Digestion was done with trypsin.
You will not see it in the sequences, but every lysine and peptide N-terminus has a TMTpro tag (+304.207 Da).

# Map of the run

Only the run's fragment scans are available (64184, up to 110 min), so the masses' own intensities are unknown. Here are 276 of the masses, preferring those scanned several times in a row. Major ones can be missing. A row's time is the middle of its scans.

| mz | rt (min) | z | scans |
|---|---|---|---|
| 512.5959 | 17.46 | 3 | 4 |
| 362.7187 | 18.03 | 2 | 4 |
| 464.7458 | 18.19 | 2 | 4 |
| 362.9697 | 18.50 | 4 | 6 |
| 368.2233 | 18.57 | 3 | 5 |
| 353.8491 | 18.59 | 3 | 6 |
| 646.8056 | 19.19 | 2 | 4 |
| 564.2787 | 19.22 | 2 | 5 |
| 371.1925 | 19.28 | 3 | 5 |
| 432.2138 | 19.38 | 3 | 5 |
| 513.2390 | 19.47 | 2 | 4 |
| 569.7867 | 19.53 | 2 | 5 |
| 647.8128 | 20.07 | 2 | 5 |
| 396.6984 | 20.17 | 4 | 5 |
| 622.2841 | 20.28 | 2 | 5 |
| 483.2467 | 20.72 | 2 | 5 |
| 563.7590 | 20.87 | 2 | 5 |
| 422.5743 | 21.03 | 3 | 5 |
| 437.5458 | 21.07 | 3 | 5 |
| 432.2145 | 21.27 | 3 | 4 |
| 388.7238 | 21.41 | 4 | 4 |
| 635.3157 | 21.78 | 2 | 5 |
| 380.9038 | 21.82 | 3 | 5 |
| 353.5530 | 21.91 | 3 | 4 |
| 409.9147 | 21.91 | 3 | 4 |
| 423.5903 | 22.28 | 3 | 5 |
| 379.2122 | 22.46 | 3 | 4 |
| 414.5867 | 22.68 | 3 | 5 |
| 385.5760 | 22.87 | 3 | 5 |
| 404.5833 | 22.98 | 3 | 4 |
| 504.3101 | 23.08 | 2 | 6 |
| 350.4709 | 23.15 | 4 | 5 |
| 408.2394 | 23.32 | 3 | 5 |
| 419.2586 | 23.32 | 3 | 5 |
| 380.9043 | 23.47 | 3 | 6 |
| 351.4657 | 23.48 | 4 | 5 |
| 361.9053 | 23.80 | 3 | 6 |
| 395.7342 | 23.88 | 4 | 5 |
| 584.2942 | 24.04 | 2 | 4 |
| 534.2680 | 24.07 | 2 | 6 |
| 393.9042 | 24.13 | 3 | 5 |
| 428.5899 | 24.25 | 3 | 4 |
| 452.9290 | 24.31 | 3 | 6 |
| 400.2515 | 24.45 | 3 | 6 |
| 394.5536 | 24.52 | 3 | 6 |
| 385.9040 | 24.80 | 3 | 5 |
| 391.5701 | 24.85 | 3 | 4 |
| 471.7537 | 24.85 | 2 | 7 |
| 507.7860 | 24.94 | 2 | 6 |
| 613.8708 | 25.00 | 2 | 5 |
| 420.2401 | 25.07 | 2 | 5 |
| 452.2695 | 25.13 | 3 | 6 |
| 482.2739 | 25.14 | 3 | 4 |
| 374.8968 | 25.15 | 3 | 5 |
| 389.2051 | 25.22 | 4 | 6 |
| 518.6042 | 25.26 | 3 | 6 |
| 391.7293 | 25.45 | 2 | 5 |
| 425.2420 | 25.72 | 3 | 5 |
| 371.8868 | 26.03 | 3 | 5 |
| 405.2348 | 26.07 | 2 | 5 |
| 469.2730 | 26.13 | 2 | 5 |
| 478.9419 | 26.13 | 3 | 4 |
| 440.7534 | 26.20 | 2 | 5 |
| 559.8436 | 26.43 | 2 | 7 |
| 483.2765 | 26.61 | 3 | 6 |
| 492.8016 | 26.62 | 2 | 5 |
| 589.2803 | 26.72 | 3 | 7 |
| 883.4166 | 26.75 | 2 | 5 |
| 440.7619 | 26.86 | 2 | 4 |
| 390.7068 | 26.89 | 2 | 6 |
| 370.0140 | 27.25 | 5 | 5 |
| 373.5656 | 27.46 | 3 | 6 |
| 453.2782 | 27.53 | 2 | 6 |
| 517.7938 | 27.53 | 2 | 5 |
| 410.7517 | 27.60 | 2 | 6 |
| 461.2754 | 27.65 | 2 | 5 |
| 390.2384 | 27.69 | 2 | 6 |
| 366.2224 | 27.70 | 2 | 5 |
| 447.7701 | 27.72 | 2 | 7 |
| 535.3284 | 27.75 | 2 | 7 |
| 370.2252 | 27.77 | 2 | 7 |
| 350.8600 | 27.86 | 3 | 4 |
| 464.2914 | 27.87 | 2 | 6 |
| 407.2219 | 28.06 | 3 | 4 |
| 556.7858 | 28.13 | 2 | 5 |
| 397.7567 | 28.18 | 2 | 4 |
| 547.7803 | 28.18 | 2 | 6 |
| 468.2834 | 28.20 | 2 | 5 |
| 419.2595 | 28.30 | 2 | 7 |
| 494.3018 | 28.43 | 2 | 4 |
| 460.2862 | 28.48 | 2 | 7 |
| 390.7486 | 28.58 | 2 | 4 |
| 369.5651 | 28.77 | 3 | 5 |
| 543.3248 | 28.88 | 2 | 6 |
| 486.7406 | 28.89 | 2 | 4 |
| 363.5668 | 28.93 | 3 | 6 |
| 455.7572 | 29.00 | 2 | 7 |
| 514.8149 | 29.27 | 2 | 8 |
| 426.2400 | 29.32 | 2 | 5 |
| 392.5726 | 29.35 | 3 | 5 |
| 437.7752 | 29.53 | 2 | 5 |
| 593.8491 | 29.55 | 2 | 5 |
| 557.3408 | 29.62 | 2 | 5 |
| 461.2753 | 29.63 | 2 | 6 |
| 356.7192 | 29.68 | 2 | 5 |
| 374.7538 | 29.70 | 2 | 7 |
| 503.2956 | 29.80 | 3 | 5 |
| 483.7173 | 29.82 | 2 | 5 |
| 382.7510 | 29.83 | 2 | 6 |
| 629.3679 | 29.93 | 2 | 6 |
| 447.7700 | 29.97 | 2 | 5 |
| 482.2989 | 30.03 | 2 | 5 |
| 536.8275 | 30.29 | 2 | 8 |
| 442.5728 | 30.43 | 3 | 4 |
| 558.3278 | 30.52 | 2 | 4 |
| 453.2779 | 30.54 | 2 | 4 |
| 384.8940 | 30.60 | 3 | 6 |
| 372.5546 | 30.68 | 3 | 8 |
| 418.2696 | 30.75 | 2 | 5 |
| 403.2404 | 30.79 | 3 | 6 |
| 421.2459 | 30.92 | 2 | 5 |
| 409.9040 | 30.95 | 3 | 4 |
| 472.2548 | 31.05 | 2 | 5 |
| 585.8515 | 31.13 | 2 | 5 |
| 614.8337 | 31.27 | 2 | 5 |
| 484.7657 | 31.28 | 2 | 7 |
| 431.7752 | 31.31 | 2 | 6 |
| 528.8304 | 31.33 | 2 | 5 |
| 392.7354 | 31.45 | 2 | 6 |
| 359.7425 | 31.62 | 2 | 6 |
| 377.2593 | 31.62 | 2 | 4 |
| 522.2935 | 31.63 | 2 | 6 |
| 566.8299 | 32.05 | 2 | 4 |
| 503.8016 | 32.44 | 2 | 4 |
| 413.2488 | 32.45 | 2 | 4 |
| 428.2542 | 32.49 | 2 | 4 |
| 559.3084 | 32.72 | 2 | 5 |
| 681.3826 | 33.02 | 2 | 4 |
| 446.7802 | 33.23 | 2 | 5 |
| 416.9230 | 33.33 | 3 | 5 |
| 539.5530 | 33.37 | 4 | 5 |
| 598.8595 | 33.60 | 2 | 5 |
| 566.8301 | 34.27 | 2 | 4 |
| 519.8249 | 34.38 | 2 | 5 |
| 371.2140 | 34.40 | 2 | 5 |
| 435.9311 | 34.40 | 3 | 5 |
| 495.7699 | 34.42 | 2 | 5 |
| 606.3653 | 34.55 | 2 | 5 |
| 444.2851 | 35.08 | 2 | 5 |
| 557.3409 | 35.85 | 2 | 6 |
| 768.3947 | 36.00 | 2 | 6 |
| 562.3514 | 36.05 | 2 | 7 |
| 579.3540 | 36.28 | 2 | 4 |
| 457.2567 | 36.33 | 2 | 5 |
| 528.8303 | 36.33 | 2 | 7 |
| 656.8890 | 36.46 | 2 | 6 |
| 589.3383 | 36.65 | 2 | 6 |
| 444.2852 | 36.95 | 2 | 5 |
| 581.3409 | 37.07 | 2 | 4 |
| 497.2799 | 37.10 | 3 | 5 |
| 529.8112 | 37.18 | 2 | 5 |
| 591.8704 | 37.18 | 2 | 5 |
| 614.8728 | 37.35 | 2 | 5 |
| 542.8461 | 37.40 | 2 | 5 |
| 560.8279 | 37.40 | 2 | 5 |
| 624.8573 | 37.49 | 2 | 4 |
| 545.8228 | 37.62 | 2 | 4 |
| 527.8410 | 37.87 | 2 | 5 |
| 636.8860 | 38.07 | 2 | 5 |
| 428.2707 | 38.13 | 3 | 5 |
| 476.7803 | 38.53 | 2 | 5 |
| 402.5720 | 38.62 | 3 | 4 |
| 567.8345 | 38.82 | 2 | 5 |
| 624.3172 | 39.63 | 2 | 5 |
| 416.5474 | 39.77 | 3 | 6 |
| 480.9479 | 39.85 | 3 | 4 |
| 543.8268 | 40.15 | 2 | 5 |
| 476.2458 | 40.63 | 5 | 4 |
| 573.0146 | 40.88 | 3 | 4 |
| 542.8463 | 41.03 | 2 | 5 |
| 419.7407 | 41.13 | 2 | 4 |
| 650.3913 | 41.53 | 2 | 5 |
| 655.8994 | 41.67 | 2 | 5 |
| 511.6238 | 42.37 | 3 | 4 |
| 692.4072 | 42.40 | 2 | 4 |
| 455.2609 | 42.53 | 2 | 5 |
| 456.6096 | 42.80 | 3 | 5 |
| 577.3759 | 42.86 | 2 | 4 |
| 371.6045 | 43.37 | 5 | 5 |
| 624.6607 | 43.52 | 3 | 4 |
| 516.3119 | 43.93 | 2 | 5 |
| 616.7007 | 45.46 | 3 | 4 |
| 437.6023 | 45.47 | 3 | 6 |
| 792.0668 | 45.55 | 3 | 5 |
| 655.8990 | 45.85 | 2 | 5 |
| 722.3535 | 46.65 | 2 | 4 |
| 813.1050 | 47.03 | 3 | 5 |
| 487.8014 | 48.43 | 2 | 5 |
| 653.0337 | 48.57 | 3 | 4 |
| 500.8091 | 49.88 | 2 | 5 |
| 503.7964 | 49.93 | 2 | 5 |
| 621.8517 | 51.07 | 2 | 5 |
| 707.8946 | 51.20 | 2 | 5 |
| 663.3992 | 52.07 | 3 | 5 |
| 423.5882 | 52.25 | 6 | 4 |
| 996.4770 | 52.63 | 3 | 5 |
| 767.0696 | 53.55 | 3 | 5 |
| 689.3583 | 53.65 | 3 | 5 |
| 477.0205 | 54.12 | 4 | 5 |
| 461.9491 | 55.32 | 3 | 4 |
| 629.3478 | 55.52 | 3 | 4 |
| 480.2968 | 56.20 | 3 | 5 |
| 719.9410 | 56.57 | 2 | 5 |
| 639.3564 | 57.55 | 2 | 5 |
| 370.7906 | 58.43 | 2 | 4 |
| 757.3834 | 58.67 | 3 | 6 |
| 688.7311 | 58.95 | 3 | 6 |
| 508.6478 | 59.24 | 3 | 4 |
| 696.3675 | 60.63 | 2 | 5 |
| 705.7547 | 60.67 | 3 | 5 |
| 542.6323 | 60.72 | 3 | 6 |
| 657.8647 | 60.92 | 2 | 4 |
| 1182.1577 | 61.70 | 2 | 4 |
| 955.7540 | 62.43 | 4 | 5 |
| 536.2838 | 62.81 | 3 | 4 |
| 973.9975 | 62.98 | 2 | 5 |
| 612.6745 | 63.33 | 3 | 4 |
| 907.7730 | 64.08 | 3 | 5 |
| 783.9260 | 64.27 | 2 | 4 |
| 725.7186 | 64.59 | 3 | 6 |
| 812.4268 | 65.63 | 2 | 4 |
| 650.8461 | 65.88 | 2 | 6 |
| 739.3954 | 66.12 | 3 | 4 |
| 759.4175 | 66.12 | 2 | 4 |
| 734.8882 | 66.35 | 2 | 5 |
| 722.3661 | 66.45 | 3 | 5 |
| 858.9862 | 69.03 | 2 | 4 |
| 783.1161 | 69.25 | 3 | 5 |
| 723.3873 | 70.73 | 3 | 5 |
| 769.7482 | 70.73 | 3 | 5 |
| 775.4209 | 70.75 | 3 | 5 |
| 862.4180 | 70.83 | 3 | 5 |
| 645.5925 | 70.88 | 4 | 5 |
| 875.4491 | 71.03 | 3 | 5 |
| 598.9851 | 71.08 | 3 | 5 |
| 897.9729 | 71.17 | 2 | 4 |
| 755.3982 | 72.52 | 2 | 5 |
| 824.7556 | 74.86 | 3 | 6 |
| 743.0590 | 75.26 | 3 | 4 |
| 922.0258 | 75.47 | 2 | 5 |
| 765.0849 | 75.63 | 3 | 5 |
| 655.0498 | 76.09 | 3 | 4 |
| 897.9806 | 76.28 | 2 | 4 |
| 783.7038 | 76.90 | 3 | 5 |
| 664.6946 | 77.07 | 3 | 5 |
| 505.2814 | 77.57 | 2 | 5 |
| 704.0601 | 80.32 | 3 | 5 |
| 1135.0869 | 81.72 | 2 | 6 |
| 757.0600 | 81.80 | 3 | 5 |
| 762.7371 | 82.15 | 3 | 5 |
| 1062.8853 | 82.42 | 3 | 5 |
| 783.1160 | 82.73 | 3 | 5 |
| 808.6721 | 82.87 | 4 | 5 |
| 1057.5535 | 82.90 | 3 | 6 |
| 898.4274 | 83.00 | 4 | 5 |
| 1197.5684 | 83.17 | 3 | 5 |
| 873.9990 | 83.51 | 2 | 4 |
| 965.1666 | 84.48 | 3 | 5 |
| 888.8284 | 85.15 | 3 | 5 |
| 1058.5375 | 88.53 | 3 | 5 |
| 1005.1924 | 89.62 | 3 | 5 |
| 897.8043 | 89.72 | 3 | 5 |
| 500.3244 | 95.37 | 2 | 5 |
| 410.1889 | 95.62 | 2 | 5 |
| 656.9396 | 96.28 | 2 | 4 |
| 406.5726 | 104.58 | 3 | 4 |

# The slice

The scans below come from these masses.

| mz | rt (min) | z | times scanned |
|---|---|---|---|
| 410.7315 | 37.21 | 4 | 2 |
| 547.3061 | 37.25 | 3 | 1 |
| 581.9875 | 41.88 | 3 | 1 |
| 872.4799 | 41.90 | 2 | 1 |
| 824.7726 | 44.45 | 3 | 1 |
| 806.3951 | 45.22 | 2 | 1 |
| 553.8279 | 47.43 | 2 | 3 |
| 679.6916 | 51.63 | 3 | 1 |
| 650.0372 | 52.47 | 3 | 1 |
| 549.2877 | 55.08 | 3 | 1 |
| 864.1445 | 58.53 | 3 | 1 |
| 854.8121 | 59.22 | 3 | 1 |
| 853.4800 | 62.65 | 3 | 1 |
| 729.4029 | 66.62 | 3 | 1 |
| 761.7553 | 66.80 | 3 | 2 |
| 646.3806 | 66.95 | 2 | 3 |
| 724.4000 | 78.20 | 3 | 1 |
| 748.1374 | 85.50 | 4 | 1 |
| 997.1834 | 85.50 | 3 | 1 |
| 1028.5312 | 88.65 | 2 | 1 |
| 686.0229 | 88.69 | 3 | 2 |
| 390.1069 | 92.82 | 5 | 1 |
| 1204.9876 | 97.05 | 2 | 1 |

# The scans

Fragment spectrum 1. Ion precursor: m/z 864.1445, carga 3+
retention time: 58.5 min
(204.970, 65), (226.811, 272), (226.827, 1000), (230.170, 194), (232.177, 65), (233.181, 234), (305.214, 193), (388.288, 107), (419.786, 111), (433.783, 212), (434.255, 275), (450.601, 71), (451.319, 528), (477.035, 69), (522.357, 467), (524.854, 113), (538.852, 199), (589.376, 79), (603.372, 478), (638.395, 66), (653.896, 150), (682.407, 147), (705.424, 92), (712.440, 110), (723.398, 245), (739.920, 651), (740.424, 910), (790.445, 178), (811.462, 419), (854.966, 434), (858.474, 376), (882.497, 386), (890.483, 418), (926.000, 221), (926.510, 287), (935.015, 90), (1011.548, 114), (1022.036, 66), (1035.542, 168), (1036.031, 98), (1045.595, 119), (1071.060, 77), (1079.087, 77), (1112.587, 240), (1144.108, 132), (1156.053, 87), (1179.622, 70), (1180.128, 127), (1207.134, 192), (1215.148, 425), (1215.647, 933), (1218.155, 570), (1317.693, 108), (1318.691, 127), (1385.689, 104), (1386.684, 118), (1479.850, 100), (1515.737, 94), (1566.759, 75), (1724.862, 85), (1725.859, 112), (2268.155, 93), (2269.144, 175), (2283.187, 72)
Peak assignments:
- 451.319: y1
- 522.357: y2
- 740.424: y3
- 811.462: y4
- 882.497: y5
- 1011.548: y6
- 1112.587: y7
- 1385.689: y10
- 1724.862: y13
- 1079.087: y14²⁺
- 434.255: b1
- 433.783: b2²⁺
- 538.852: b4²⁺
- 603.372: b5²⁺
- 653.896: b6²⁺
- 682.407: b7²⁺
- 739.920: b8²⁺
- 790.445: b9²⁺
- 854.966: b10²⁺
- 890.483: b11²⁺
- 926.000: b12²⁺
- 723.398: y3-NH3
- 858.474: precursor-NH3³⁺
- 305.214: tag ion
- 1386.684: y10 M+1
- 1725.859: y13 M+1
Sequence: EKPLETGDTEAAW[Dioxidation]AK
Conf.: 90%
Could also be: none found

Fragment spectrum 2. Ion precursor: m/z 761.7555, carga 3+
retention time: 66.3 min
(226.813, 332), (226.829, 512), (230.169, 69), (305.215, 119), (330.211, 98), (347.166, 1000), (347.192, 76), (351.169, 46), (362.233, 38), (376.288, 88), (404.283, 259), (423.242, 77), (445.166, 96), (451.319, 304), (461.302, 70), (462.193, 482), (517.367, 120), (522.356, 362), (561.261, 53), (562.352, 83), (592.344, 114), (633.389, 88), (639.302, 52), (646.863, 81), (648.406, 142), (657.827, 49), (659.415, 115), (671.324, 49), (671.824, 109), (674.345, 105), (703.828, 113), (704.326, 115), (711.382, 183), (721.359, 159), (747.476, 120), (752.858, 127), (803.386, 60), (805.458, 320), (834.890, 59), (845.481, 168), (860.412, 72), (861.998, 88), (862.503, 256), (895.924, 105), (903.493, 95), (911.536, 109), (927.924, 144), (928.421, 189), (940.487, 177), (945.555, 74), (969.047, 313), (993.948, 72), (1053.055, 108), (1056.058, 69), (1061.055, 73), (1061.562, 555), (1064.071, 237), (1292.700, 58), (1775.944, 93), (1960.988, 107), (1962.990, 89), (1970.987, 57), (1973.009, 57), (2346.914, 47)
Peak assignments:
- 347.166: y3
- 462.193: y4
- 561.261: y5
- 674.345: y6
- 803.386: y7
- 860.412: y8
- 1292.700: y9
- 646.863: y9²⁺
- 711.382: y10²⁺
- 940.487: y14²⁺
- 404.283: b1
- 517.367: b2
- 648.406: b3
- 747.476: b4
- 862.503: b5
- 805.458: b9²⁺
- 861.998: b10²⁺
- 911.536: b11²⁺
- 969.047: b12²⁺
- 445.166: y4-NH3
- 376.288: a1
- 562.352: internal EK
- 305.215: tag ion
Sequence: VIMVDEKGEIVN[Deamidated]GDR
Conf.: 99%
Could also be: none found

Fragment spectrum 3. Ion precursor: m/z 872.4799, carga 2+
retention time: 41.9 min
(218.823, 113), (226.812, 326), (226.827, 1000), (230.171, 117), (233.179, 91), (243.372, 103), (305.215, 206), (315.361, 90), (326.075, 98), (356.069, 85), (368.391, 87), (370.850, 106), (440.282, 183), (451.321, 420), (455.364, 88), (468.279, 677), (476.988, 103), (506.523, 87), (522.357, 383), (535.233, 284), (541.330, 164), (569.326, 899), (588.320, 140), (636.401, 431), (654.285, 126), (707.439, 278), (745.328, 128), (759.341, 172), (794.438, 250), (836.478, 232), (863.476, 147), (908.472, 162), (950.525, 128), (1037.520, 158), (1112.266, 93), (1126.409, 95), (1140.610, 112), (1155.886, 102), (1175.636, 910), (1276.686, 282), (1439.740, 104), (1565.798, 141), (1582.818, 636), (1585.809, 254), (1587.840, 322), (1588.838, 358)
Peak assignments:
- 451.321: y1
- 522.357: y2
- 636.401: y3
- 707.439: y4
- 836.478: y5
- 950.525: y6
- 1175.636: y8
- 588.320: y8²⁺
- 1276.686: y9
- 468.279: b1
- 569.326: b2
- 794.438: b4
- 1037.520: b6
- 440.282: a1
- 541.330: a2
- 863.476: precursor-H2O²⁺
- 654.285: internal PQNEAN
- 305.215: tag ion
Sequence: YTPQNEANAK
Conf.: 99%
Could also be: none found

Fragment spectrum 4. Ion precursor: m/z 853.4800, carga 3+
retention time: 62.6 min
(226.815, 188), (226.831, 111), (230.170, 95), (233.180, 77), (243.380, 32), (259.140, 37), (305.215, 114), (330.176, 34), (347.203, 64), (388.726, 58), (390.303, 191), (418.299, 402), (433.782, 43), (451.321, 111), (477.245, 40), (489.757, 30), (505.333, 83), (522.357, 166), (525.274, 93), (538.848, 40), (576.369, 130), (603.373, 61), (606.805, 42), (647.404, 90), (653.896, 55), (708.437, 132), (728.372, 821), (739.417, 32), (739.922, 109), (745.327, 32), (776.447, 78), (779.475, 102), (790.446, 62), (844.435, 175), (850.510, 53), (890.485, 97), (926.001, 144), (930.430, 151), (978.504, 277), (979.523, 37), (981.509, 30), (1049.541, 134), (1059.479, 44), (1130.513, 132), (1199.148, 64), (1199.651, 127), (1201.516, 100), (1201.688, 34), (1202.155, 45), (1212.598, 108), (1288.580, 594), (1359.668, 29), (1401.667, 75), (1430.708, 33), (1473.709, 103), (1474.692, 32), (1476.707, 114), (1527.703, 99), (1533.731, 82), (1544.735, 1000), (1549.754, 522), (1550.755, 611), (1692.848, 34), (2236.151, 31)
Relative to scan 1, this peptide measures about 31.99 Da lighter. Shared peaks include scan 1's b5²⁺, b6²⁺, b8²⁺, b9²⁺, b11²⁺, b12²⁺, y1 and y2. Shifted by that mass: scan 1's y3 to 708.437, y4 to 779.475, y5 to 850.510.
Peak assignments:
- 451.321: y1
- 522.357: y2
- 708.437: y3
- 779.475: y4
- 850.510: y5
- 433.782: b2²⁺
- 538.848: b4²⁺
- 603.373: b5²⁺
- 653.896: b6²⁺
- 739.922: b8²⁺
- 790.446: b9²⁺
- 890.485: b11²⁺
- 926.001: b12²⁺
- 505.333: y2-NH3
- 305.215: tag ion
Sequence: EKPLETGDTEAAWAK
Conf.: 90%
Could also be: none found
Probable co-eluting peptide: ISAAESDAYFATR [z=2] - y3 347.203, b3 576.369, b4 647.404, y6 728.372, b5 776.447, y8 930.430, b7 978.504, b8 1049.541, y9 1059.479, y10 1130.513, y12 1288.580, b10 1359.668, b11 1430.708

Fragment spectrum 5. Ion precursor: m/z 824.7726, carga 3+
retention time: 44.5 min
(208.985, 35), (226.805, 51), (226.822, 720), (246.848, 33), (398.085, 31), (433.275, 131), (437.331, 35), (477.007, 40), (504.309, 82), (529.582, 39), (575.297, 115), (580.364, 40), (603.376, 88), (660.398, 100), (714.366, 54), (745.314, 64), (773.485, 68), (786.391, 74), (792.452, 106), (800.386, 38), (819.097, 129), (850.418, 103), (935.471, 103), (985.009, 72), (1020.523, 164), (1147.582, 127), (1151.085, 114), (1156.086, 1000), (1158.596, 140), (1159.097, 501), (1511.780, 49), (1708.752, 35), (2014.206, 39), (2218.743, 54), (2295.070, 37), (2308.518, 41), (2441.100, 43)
Peak assignments:
- 575.297: y5
- 714.366: y13²⁺
- 786.391: y15²⁺
- 850.418: y16²⁺
- 935.471: y18²⁺
- 985.009: y19²⁺
- 1020.523: y20²⁺
- 433.275: b1
- 504.309: b2
- 603.376: b3
- 660.398: b4
- 773.485: b5
- 819.097: precursor-NH3³⁺
Sequence: QAVGIQGSGPVNSQNRPAMTR
Conf.: 90%
Could also be: none found

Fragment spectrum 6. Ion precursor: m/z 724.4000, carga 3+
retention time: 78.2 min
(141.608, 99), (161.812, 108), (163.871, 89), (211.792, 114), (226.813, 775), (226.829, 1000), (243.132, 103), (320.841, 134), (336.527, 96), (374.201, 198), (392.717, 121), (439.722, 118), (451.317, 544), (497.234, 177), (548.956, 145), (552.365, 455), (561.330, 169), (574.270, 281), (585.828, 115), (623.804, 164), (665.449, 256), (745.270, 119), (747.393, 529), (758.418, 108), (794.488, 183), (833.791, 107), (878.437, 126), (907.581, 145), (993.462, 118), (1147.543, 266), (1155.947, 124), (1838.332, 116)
Peak assignments:
- 451.317: y1
- 552.365: y2
- 665.449: y3
- 794.488: y4
- 907.581: y5
- 561.330: b3
- 747.393: b5
- 878.437: b6
- 993.462: b7
- 1147.543: b9-H2O
Sequence: AGQN[Deamidated]AMDATVLEITK
Conf.: 95%
Could also be: none found

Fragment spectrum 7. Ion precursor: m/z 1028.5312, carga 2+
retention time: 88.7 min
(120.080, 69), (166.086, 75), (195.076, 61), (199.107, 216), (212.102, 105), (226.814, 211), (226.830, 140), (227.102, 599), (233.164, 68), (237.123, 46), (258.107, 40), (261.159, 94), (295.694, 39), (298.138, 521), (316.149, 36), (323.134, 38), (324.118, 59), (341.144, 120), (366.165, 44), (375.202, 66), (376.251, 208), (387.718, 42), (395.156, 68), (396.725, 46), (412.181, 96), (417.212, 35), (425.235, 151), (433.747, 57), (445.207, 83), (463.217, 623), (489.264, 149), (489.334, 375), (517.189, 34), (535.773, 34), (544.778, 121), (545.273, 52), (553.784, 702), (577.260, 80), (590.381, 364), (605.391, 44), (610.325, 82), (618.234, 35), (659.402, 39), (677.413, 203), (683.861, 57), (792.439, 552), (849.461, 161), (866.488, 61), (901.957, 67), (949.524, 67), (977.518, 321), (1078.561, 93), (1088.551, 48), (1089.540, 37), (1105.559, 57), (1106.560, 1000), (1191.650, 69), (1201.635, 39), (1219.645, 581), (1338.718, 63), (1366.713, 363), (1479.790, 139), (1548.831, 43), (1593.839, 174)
Peak assignments:
- 166.086: y1
- 237.123: y2
- 366.165: y3
- 463.217: y4
- 577.260: y5
- 376.251: b1
- 489.334: b2
- 590.381: b3
- 677.413: b4
- 792.439: b5
- 849.461: b6
- 977.518: b7
- 1106.560: b8
- 1219.645: b9
- 1366.713: b10
- 1479.790: b11
- 1593.839: b12
- 445.207: y4-H2O
- 659.402: b4-H2O
- 1088.551: b8-H2O
- 1089.540: b8-NH3
- 1201.635: b9-H2O
- 949.524: a7
- 1078.561: a8
- 1191.650: a9
- 1338.718: a10
- 199.107: internal PE-CO
- 212.102: internal NP
- 227.102: internal PE
- 233.164: internal IF-CO
- 258.107: internal QE
- 261.159: internal IF
- 298.138: internal PEA
- 323.134: internal NPE-H2O
- 341.144: internal NPE
- 375.202: internal FLN
- 412.181: internal NPEA
- 120.080: Imm-F
Sequence: AITSDGQEIFLNPEAF
Conf.: 99%
Could also be: none found

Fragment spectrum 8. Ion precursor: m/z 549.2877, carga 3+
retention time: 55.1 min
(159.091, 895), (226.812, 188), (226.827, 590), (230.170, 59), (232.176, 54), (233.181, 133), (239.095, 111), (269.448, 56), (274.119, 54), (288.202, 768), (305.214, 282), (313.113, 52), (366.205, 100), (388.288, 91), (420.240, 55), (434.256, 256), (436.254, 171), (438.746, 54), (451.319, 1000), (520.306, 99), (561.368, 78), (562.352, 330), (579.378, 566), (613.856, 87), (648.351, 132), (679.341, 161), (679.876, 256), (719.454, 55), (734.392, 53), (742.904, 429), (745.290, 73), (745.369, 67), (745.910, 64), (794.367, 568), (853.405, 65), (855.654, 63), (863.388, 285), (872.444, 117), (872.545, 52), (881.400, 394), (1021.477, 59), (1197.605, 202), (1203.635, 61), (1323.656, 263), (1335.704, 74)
Peak assignments:
- 451.319: y1
- 579.378: y2
- 434.256: b1
- 679.341: b3
- 794.367: b4
- 881.400: b5
- 561.368: y2-H2O
- 562.352: y2-NH3
- 863.388: b5-H2O
- 520.306: a2
- 853.405: a5
- 274.119: internal SW
- 159.091: Imm-W
- 305.214: tag ion
Sequence: ENMDSWQK
Conf.: 99%
Could also be: none found

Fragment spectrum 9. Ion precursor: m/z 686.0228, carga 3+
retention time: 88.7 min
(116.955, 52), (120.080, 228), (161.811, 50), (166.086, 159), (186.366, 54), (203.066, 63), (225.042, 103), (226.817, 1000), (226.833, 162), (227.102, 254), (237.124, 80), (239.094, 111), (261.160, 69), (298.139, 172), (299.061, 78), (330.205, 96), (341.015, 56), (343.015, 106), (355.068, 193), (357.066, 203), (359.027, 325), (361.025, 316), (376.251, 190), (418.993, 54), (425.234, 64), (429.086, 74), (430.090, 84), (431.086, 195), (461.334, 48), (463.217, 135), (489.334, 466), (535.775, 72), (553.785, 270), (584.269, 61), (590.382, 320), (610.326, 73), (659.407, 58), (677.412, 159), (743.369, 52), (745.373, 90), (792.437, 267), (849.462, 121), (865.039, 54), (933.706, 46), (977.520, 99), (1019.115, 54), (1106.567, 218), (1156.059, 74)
Same neutral mass as scan 7, at another charge and at about the same time. The peaks in common include scan 7's b4, b5, b6, b7, b8, y1, y2 and y4.
Peak assignments:
- 166.086: y1
- 237.124: y2
- 463.217: y4
- 376.251: b1
- 489.334: b2
- 590.382: b3
- 677.412: b4
- 792.437: b5
- 849.462: b6
- 977.520: b7
- 1106.567: b8
- 659.407: b4-H2O
- 298.139: internal PEA
- 120.080: Imm-F
Sequence: AITSDGQEIFLNPEAF
Conf.: 99%
Could also be: none found

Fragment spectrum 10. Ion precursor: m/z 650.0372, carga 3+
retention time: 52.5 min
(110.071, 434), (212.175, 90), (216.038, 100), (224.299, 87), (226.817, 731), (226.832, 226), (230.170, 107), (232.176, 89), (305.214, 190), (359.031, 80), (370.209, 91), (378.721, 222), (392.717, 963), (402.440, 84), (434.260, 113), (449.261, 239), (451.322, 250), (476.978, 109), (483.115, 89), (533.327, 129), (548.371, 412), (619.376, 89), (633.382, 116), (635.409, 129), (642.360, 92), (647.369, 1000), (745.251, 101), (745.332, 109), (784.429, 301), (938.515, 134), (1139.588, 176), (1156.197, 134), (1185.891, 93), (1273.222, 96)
Peak assignments:
- 451.322: y1
- 548.371: y2
- 635.409: y3
- 938.515: y6
- 434.260: b1
- 533.327: b2
- 647.369: b3
- 784.429: b4
- 392.717: b4²⁺
- 449.261: b5²⁺
- 619.376: a3
- 110.071: Imm-H
- 305.214: tag ion
Sequence: EVNHIITDSSPK
Conf.: 99%
Could also be: none found

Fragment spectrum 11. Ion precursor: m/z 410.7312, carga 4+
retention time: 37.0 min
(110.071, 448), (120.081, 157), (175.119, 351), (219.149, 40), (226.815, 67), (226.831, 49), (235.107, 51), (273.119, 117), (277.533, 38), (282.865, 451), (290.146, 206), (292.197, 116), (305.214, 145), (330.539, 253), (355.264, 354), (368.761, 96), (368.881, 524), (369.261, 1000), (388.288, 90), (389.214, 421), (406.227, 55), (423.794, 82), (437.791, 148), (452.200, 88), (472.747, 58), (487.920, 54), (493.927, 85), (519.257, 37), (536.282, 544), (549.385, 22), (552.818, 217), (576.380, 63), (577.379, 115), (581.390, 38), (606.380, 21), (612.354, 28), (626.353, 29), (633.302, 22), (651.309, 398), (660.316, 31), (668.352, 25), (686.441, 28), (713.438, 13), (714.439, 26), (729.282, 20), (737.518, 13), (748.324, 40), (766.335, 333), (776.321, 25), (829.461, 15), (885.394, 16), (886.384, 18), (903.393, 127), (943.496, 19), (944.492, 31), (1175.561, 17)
Peak assignments:
- 175.119: y1
- 290.146: y2
- 389.214: y3
- 536.282: y4
- 651.309: y5
- 766.335: y6
- 903.393: y7
- 452.200: y7²⁺
- 737.518: b1
- 369.261: b1²⁺
- 437.791: b2²⁺
- 292.197: b2³⁺
- 330.539: b3³⁺
- 552.818: b4²⁺
- 368.881: b4³⁺
- 626.353: b5²⁺
- 273.119: y2-NH3
- 519.257: y4-NH3
- 633.302: y5-H2O
- 748.324: y6-H2O
- 406.227: precursor-H2O⁴⁺
- 110.071: Imm-H
- 120.081: Imm-F
- 305.214: tag ion
Sequence: KHDDFVDR
Conf.: 99%
Could also be: none found

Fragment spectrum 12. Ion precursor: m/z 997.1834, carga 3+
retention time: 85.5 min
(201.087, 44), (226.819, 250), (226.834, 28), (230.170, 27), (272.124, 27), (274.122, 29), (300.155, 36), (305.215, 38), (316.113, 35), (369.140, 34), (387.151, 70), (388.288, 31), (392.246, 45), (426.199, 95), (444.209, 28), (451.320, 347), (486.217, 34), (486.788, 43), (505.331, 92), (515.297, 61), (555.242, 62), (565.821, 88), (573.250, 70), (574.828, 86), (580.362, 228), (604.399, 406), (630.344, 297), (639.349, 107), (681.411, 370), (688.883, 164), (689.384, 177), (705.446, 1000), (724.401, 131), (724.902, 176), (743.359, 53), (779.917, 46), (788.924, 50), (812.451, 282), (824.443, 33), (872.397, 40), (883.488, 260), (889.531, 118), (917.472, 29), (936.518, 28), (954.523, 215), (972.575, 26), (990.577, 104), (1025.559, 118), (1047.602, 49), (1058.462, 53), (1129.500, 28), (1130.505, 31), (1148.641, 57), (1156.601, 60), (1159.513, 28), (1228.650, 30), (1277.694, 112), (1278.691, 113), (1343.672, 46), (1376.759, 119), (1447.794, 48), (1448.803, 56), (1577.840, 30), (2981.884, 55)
Peak assignments:
- 451.320: y1
- 580.362: y2
- 681.411: y3
- 812.451: y4
- 883.488: y5
- 954.523: y6
- 1025.559: y7
- 1156.601: y8
- 392.246: b1
- 505.331: b2
- 604.399: b3
- 705.446: b4
- 889.531: b6
- 990.577: b7
- 1047.602: b8
- 1148.641: b9
- 1277.694: b10
- 1376.759: b11
- 1447.794: b12
- 936.518: y6-H2O
- 972.575: b7-H2O
- 201.087: internal AE
- 272.124: internal AEA
- 274.122: internal AMA
- 300.155: internal EVA
- 316.113: internal EAD
- 387.151: internal AEAD
- 444.209: internal PSTGT
- 573.250: internal PSTGTE
- 305.215: tag ion
- 1278.691: b10 M+1
- 1448.803: b12 M+1
Sequence: SLVTPSTGTEVAEADAMAAAMTEK
Conf.: 99%
Could also be: none found

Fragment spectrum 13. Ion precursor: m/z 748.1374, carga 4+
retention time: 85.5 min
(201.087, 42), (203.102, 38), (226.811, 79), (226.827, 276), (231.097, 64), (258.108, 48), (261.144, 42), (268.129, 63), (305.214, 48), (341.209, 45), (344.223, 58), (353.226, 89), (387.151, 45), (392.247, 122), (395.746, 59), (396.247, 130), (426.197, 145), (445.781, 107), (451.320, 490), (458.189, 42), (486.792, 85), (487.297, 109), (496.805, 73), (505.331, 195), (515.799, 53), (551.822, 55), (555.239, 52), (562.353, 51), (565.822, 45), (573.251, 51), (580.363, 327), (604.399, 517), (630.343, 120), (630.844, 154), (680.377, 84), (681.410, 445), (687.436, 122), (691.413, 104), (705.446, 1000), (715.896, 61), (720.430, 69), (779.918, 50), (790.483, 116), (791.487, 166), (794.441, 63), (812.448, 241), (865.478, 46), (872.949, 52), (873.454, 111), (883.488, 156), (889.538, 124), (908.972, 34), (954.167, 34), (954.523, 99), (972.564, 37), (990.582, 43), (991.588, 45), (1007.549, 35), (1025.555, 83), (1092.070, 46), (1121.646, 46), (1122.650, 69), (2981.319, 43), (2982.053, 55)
The same neutral mass as scan 12, at another charge and at about the same time. Shared peaks include scan 12's b7, y1, y2, y3, y4, y5, y6 and y7.
Peak assignments:
- 451.320: y1
- 580.363: y2
- 681.410: y3
- 341.209: y3²⁺
- 812.448: y4
- 883.488: y5
- 954.523: y6
- 1025.555: y7
- 392.247: b1
- 505.331: b2
- 604.399: b3
- 705.446: b4
- 889.538: b6
- 990.582: b7
- 562.353: y2-H2O
- 794.441: y4-H2O
- 865.478: y5-H2O
- 1007.549: y7-H2O
- 687.436: b4-H2O
- 972.564: b7-H2O
- 201.087: internal AE
- 203.102: internal TE-CO
- 231.097: internal TE
- 258.108: internal ADA
- 387.151: internal AEAD
- 573.251: internal PSTGTE
- 305.214: tag ion
- 991.588: b7 M+1
Sequence: SLVTPSTGTEVAEADAMAAAMTEK
Conf.: 99%
Could also be: none found

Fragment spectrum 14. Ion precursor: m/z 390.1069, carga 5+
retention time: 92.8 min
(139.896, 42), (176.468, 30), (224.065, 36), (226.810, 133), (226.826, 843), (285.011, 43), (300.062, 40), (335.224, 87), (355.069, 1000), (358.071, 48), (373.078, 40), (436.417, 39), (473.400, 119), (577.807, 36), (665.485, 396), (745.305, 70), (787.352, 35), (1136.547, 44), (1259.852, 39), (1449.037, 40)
Peak assignments: no assignments
Sequence: not identified

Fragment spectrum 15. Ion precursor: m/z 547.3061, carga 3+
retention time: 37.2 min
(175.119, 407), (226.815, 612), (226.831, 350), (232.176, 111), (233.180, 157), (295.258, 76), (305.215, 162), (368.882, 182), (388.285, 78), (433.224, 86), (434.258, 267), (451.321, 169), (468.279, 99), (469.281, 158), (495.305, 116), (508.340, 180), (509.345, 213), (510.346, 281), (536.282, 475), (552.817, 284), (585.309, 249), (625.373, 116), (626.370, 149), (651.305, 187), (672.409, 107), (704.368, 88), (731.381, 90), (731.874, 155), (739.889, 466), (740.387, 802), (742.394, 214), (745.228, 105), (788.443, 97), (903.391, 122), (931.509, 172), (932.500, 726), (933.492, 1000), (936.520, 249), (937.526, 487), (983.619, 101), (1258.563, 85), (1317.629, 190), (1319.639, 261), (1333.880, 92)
Same neutral mass as scan 11, at another charge and at about the same time. Shared peaks include that scan's b4²⁺, y1, y4, y5 and y7.
Peak assignments:
- 175.119: y1
- 536.282: y4
- 651.305: y5
- 903.391: y7
- 495.305: b3²⁺
- 552.817: b4²⁺
- 305.215: tag ion
Sequence: KHDDFVDR
Conf.: 90%
Could also be: none found

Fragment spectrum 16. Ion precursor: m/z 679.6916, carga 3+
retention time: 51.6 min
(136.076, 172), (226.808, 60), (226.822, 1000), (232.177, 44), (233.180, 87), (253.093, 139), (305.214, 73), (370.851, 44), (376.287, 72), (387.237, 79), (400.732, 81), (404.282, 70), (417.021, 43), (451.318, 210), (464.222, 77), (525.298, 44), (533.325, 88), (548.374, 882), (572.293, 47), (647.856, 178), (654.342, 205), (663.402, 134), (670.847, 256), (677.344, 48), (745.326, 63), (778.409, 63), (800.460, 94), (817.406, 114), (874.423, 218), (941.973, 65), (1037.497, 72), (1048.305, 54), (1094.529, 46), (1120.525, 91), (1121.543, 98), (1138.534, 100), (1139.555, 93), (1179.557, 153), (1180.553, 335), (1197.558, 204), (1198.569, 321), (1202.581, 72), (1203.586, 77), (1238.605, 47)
Peak assignments:
- 451.318: y1
- 548.374: y2
- 663.402: y3
- 800.460: y4
- 400.732: y4²⁺
- 525.298: b2
- 654.342: b3
- 817.406: b4
- 874.423: b5
- 1037.497: b6
- 1138.534: b7
- 1120.525: b7-H2O
- 136.076: Imm-Y
- 305.214: tag ion
Sequence: GYEYGYTVHDPK
Conf.: 99%
Could also be: none found

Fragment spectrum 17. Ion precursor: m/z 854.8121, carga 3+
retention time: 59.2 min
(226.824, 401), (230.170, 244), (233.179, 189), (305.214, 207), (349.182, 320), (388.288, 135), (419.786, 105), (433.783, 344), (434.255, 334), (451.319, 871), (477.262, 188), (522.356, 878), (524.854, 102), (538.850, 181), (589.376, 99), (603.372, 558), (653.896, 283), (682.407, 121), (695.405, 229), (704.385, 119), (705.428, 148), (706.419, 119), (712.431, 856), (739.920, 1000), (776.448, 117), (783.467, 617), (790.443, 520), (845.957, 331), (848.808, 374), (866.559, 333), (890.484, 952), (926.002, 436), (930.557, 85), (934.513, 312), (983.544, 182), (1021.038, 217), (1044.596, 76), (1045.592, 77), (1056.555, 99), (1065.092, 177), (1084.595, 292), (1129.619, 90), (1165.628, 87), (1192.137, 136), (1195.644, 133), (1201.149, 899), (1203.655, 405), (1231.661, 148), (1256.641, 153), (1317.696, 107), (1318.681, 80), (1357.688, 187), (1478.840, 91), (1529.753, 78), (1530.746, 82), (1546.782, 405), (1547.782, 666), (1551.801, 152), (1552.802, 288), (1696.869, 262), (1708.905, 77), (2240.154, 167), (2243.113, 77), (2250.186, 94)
Against scan 4, this peptide measures about 4.00 Da heavier. The peaks in common include scan 4's b5²⁺, b6²⁺, b8²⁺, b9²⁺, b11²⁺, b12²⁺, y1 and y2. Shifted by that mass: that scan's y3 to 712.431, y4 to 783.467.
Peak assignments:
- 451.319: y1
- 522.356: y2
- 712.431: y3
- 783.467: y4
- 983.544: y6
- 1084.595: y7
- 1256.641: y9
- 1357.688: y10
- 1696.869: y13
- 1065.092: y14²⁺
- 434.255: b1
- 866.559: b2
- 433.783: b2²⁺
- 538.850: b4²⁺
- 603.372: b5²⁺
- 653.896: b6²⁺
- 682.407: b7²⁺
- 1478.840: b8
- 739.920: b8²⁺
- 790.443: b9²⁺
- 890.484: b11²⁺
- 926.002: b12²⁺
- 1021.038: b13²⁺
- 1056.555: b14²⁺
- 695.405: y3-NH3
- 845.957: b10-H2O²⁺
- 848.808: precursor-H2O³⁺
- 305.214: tag ion
Sequence: EKPLETGDTEAAW[Trp->Kynurenin]AK
Conf.: 90%
Could also be: none found

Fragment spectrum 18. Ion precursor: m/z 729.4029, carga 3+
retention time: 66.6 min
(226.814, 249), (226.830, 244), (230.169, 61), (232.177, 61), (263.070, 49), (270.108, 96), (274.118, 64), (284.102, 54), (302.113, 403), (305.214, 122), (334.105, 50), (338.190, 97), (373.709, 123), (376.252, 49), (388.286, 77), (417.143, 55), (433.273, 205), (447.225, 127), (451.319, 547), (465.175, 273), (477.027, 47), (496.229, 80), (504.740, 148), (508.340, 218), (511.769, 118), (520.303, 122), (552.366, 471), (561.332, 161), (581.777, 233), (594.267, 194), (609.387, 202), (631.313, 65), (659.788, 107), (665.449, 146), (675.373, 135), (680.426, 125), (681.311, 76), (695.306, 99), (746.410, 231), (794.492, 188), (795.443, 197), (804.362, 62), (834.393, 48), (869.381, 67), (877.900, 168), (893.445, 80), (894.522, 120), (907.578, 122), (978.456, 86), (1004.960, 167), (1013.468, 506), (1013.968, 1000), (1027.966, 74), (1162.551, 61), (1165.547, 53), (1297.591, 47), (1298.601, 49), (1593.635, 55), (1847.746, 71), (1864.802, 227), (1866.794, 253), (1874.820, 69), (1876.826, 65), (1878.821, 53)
Relative to scan 6, this peptide measures about 15.01 Da heavier. The peaks in common include that scan's b3, y1, y2, y3, y4 and y5. Shifted by that mass: that scan's b6 to 893.445.
Peak assignments:
- 451.319: y1
- 552.366: y2
- 665.449: y3
- 794.492: y4
- 907.578: y5
- 376.252: b1
- 433.273: b2
- 561.332: b3
- 675.373: b4
- 746.410: b5
- 893.445: b6
- 1162.551: b9-H2O
- 334.105: internal AM[Oxidation]D
- 305.214: tag ion
Sequence: AGQNAM[Oxidation]DATVLEITK
Conf.: 99%
Could also be: none found

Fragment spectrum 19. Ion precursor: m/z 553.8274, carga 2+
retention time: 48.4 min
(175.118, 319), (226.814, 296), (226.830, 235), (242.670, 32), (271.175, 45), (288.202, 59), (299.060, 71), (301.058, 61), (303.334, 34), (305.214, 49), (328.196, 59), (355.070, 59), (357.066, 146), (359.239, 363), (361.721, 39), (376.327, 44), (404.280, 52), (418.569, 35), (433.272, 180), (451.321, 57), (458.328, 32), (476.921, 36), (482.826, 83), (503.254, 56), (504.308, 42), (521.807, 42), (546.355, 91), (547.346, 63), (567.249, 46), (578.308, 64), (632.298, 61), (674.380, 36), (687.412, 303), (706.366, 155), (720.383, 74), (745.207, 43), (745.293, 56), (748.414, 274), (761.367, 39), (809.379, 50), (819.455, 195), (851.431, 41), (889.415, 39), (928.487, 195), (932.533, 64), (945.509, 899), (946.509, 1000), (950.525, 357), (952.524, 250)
Peak assignments:
- 175.118: y1
- 288.202: y2
- 359.239: y3
- 674.380: y6
- 433.272: b1
- 546.355: b2
- 748.414: b4
- 819.455: b5
- 932.533: b6
- 271.175: y2-NH3
- 305.214: tag ion
Sequence: QLSDALR
Conf.: 40%
Could also be: QISDALR, 20%
These differ only by I and L, which have the same mass.

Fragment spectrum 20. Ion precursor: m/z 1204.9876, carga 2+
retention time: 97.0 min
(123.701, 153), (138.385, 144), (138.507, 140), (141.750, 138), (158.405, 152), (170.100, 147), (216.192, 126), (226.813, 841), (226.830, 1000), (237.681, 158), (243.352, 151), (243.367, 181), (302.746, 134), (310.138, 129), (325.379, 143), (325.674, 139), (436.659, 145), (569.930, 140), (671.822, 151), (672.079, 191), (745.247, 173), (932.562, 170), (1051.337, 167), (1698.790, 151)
Peak assignments: no assignments
Sequence: unidentified

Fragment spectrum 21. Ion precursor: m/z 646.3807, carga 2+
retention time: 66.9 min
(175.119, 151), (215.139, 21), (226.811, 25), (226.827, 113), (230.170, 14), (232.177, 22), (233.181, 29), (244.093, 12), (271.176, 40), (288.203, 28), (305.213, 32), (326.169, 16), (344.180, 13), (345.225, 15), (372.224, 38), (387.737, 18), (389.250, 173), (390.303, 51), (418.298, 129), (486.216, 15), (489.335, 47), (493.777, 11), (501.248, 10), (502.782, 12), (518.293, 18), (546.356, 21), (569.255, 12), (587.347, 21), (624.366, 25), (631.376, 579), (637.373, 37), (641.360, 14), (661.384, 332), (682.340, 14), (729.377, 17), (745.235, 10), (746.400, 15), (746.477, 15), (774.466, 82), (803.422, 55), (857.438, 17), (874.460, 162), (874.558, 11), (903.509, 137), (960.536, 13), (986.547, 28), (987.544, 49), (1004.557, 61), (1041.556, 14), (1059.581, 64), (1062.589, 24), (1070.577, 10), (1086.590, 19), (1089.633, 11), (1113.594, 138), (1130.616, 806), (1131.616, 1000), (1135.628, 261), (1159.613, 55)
Peak assignments:
- 175.119: y1
- 288.203: y2
- 389.250: y3
- 518.293: y4
- 631.376: y5
- 746.400: y6
- 803.422: y7
- 874.460: y8
- 418.298: b1
- 489.335: b2
- 546.356: b3
- 661.384: b4
- 774.466: b5
- 903.509: b6
- 1004.557: b7
- 271.176: y2-NH3
- 372.224: y3-NH3
- 729.377: y6-NH3
- 857.438: y8-NH3
- 986.547: b7-H2O
- 390.303: a1
- 746.477: a5
- 637.373: precursor-H2O²⁺
- 215.139: internal TL
- 244.093: internal AGD
- 326.169: internal LET-H2O
- 344.180: internal LET
- 305.213: tag ion
Sequence: LAGDLETLR
Conf.: 99%
Could also be: none found

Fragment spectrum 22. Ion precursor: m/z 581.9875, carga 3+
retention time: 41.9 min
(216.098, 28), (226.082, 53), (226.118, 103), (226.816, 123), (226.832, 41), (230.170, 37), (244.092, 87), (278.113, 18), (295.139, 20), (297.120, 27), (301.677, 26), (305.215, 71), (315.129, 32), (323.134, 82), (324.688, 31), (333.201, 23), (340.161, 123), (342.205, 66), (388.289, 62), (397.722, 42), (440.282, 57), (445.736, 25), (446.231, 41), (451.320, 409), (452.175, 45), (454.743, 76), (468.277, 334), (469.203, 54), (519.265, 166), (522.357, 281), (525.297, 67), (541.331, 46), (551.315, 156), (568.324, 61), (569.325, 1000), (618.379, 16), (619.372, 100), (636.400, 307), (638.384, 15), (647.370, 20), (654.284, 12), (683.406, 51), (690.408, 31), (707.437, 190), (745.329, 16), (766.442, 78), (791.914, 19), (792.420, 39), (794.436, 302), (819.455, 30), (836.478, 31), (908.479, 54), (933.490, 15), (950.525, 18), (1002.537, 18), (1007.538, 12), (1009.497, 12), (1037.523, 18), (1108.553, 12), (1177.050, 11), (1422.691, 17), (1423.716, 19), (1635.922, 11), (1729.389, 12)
The same neutral mass as scan 3, at another charge and at about the same time. Shared peaks include scan 3's b4, b6, y1, y2, y3, y4, y5 and y6.
Peak assignments:
- 451.320: y1
- 522.357: y2
- 636.400: y3
- 707.437: y4
- 836.478: y5
- 950.525: y6
- 468.277: b1
- 569.325: b2
- 794.436: b4
- 908.479: b5
- 1037.523: b6
- 1108.553: b7
- 619.372: y3-NH3
- 690.408: y4-NH3
- 819.455: y5-NH3
- 933.490: y6-NH3
- 551.315: b2-H2O
- 440.282: a1
- 541.331: a2
- 638.384: a3
- 766.442: a4
- 216.098: internal NE-CO
- 226.082: internal NE-H2O
- 226.118: internal PQ
- 244.092: internal NE
- 297.120: internal NEA-H2O
- 315.129: internal NEA
- 340.161: internal PQN
- 469.203: internal PQNE
- 654.284: internal PQNEAN
- 305.215: tag ion
Sequence: YTPQNEANAK
Conf.: 99%
Could also be: none found

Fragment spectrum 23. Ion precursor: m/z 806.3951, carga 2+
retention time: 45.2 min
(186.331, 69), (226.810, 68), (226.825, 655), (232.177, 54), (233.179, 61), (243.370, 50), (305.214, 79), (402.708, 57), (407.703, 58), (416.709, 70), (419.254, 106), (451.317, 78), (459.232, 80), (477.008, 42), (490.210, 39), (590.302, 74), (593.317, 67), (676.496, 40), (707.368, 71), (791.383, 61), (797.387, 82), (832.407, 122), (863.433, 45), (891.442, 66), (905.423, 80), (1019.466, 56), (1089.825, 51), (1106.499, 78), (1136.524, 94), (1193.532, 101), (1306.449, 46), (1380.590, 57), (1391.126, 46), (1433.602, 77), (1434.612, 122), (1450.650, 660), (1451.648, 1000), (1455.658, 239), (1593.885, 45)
Peak assignments:
- 590.302: y6
- 905.423: y9
- 1019.466: y11
- 1106.499: y12
- 1193.532: y13
- 419.254: b1
- 593.317: b3
- 891.442: b7
- 1136.524: b10
- 459.232: y4-NH3
- 797.387: precursor-H2O²⁺
- 305.214: tag ion
Sequence: NSSGGPSMGGPGFR
Conf.: 99%
Could also be: none found

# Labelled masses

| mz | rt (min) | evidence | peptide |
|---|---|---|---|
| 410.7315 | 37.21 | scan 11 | KHDDFVDR |
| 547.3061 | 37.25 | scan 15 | KHDDFVDR |
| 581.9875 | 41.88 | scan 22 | YTPQNEANAK |
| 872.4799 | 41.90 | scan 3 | YTPQNEANAK |
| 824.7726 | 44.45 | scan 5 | QAVGIQGSGPVNSQNRPAMTR |
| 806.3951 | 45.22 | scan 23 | NSSGGPSMGGPGFR |
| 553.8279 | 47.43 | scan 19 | QLSDALR (only a guess) |
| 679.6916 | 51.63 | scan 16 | GYEYGYTVHDPK |
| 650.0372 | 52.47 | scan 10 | EVNHIITDSSPK |
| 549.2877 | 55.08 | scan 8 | ENMDSWQK |
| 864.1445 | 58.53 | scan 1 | EKPLETGDTEAAW[Dioxidation]AK |
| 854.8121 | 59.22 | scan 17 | EKPLETGDTEAAW[Trp->Kynurenin]AK |
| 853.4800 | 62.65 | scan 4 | EKPLETGDTEAAWAK |
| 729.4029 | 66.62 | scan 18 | AGQNAM[Oxidation]DATVLEITK |
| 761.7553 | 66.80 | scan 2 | VIMVDEKGEIVN[Deamidated]GDR |
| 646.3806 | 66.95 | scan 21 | LAGDLETLR |
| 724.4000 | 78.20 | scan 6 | AGQN[Deamidated]AMDATVLEITK |
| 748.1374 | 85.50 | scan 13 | SLVTPSTGTEVAEADAMAAAMTEK |
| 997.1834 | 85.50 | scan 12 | SLVTPSTGTEVAEADAMAAAMTEK |
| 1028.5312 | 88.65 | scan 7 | AITSDGQEIFLNPEAF |
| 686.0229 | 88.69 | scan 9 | AITSDGQEIFLNPEAF |
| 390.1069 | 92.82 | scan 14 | unlabelled |
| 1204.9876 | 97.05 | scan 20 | unlabelled |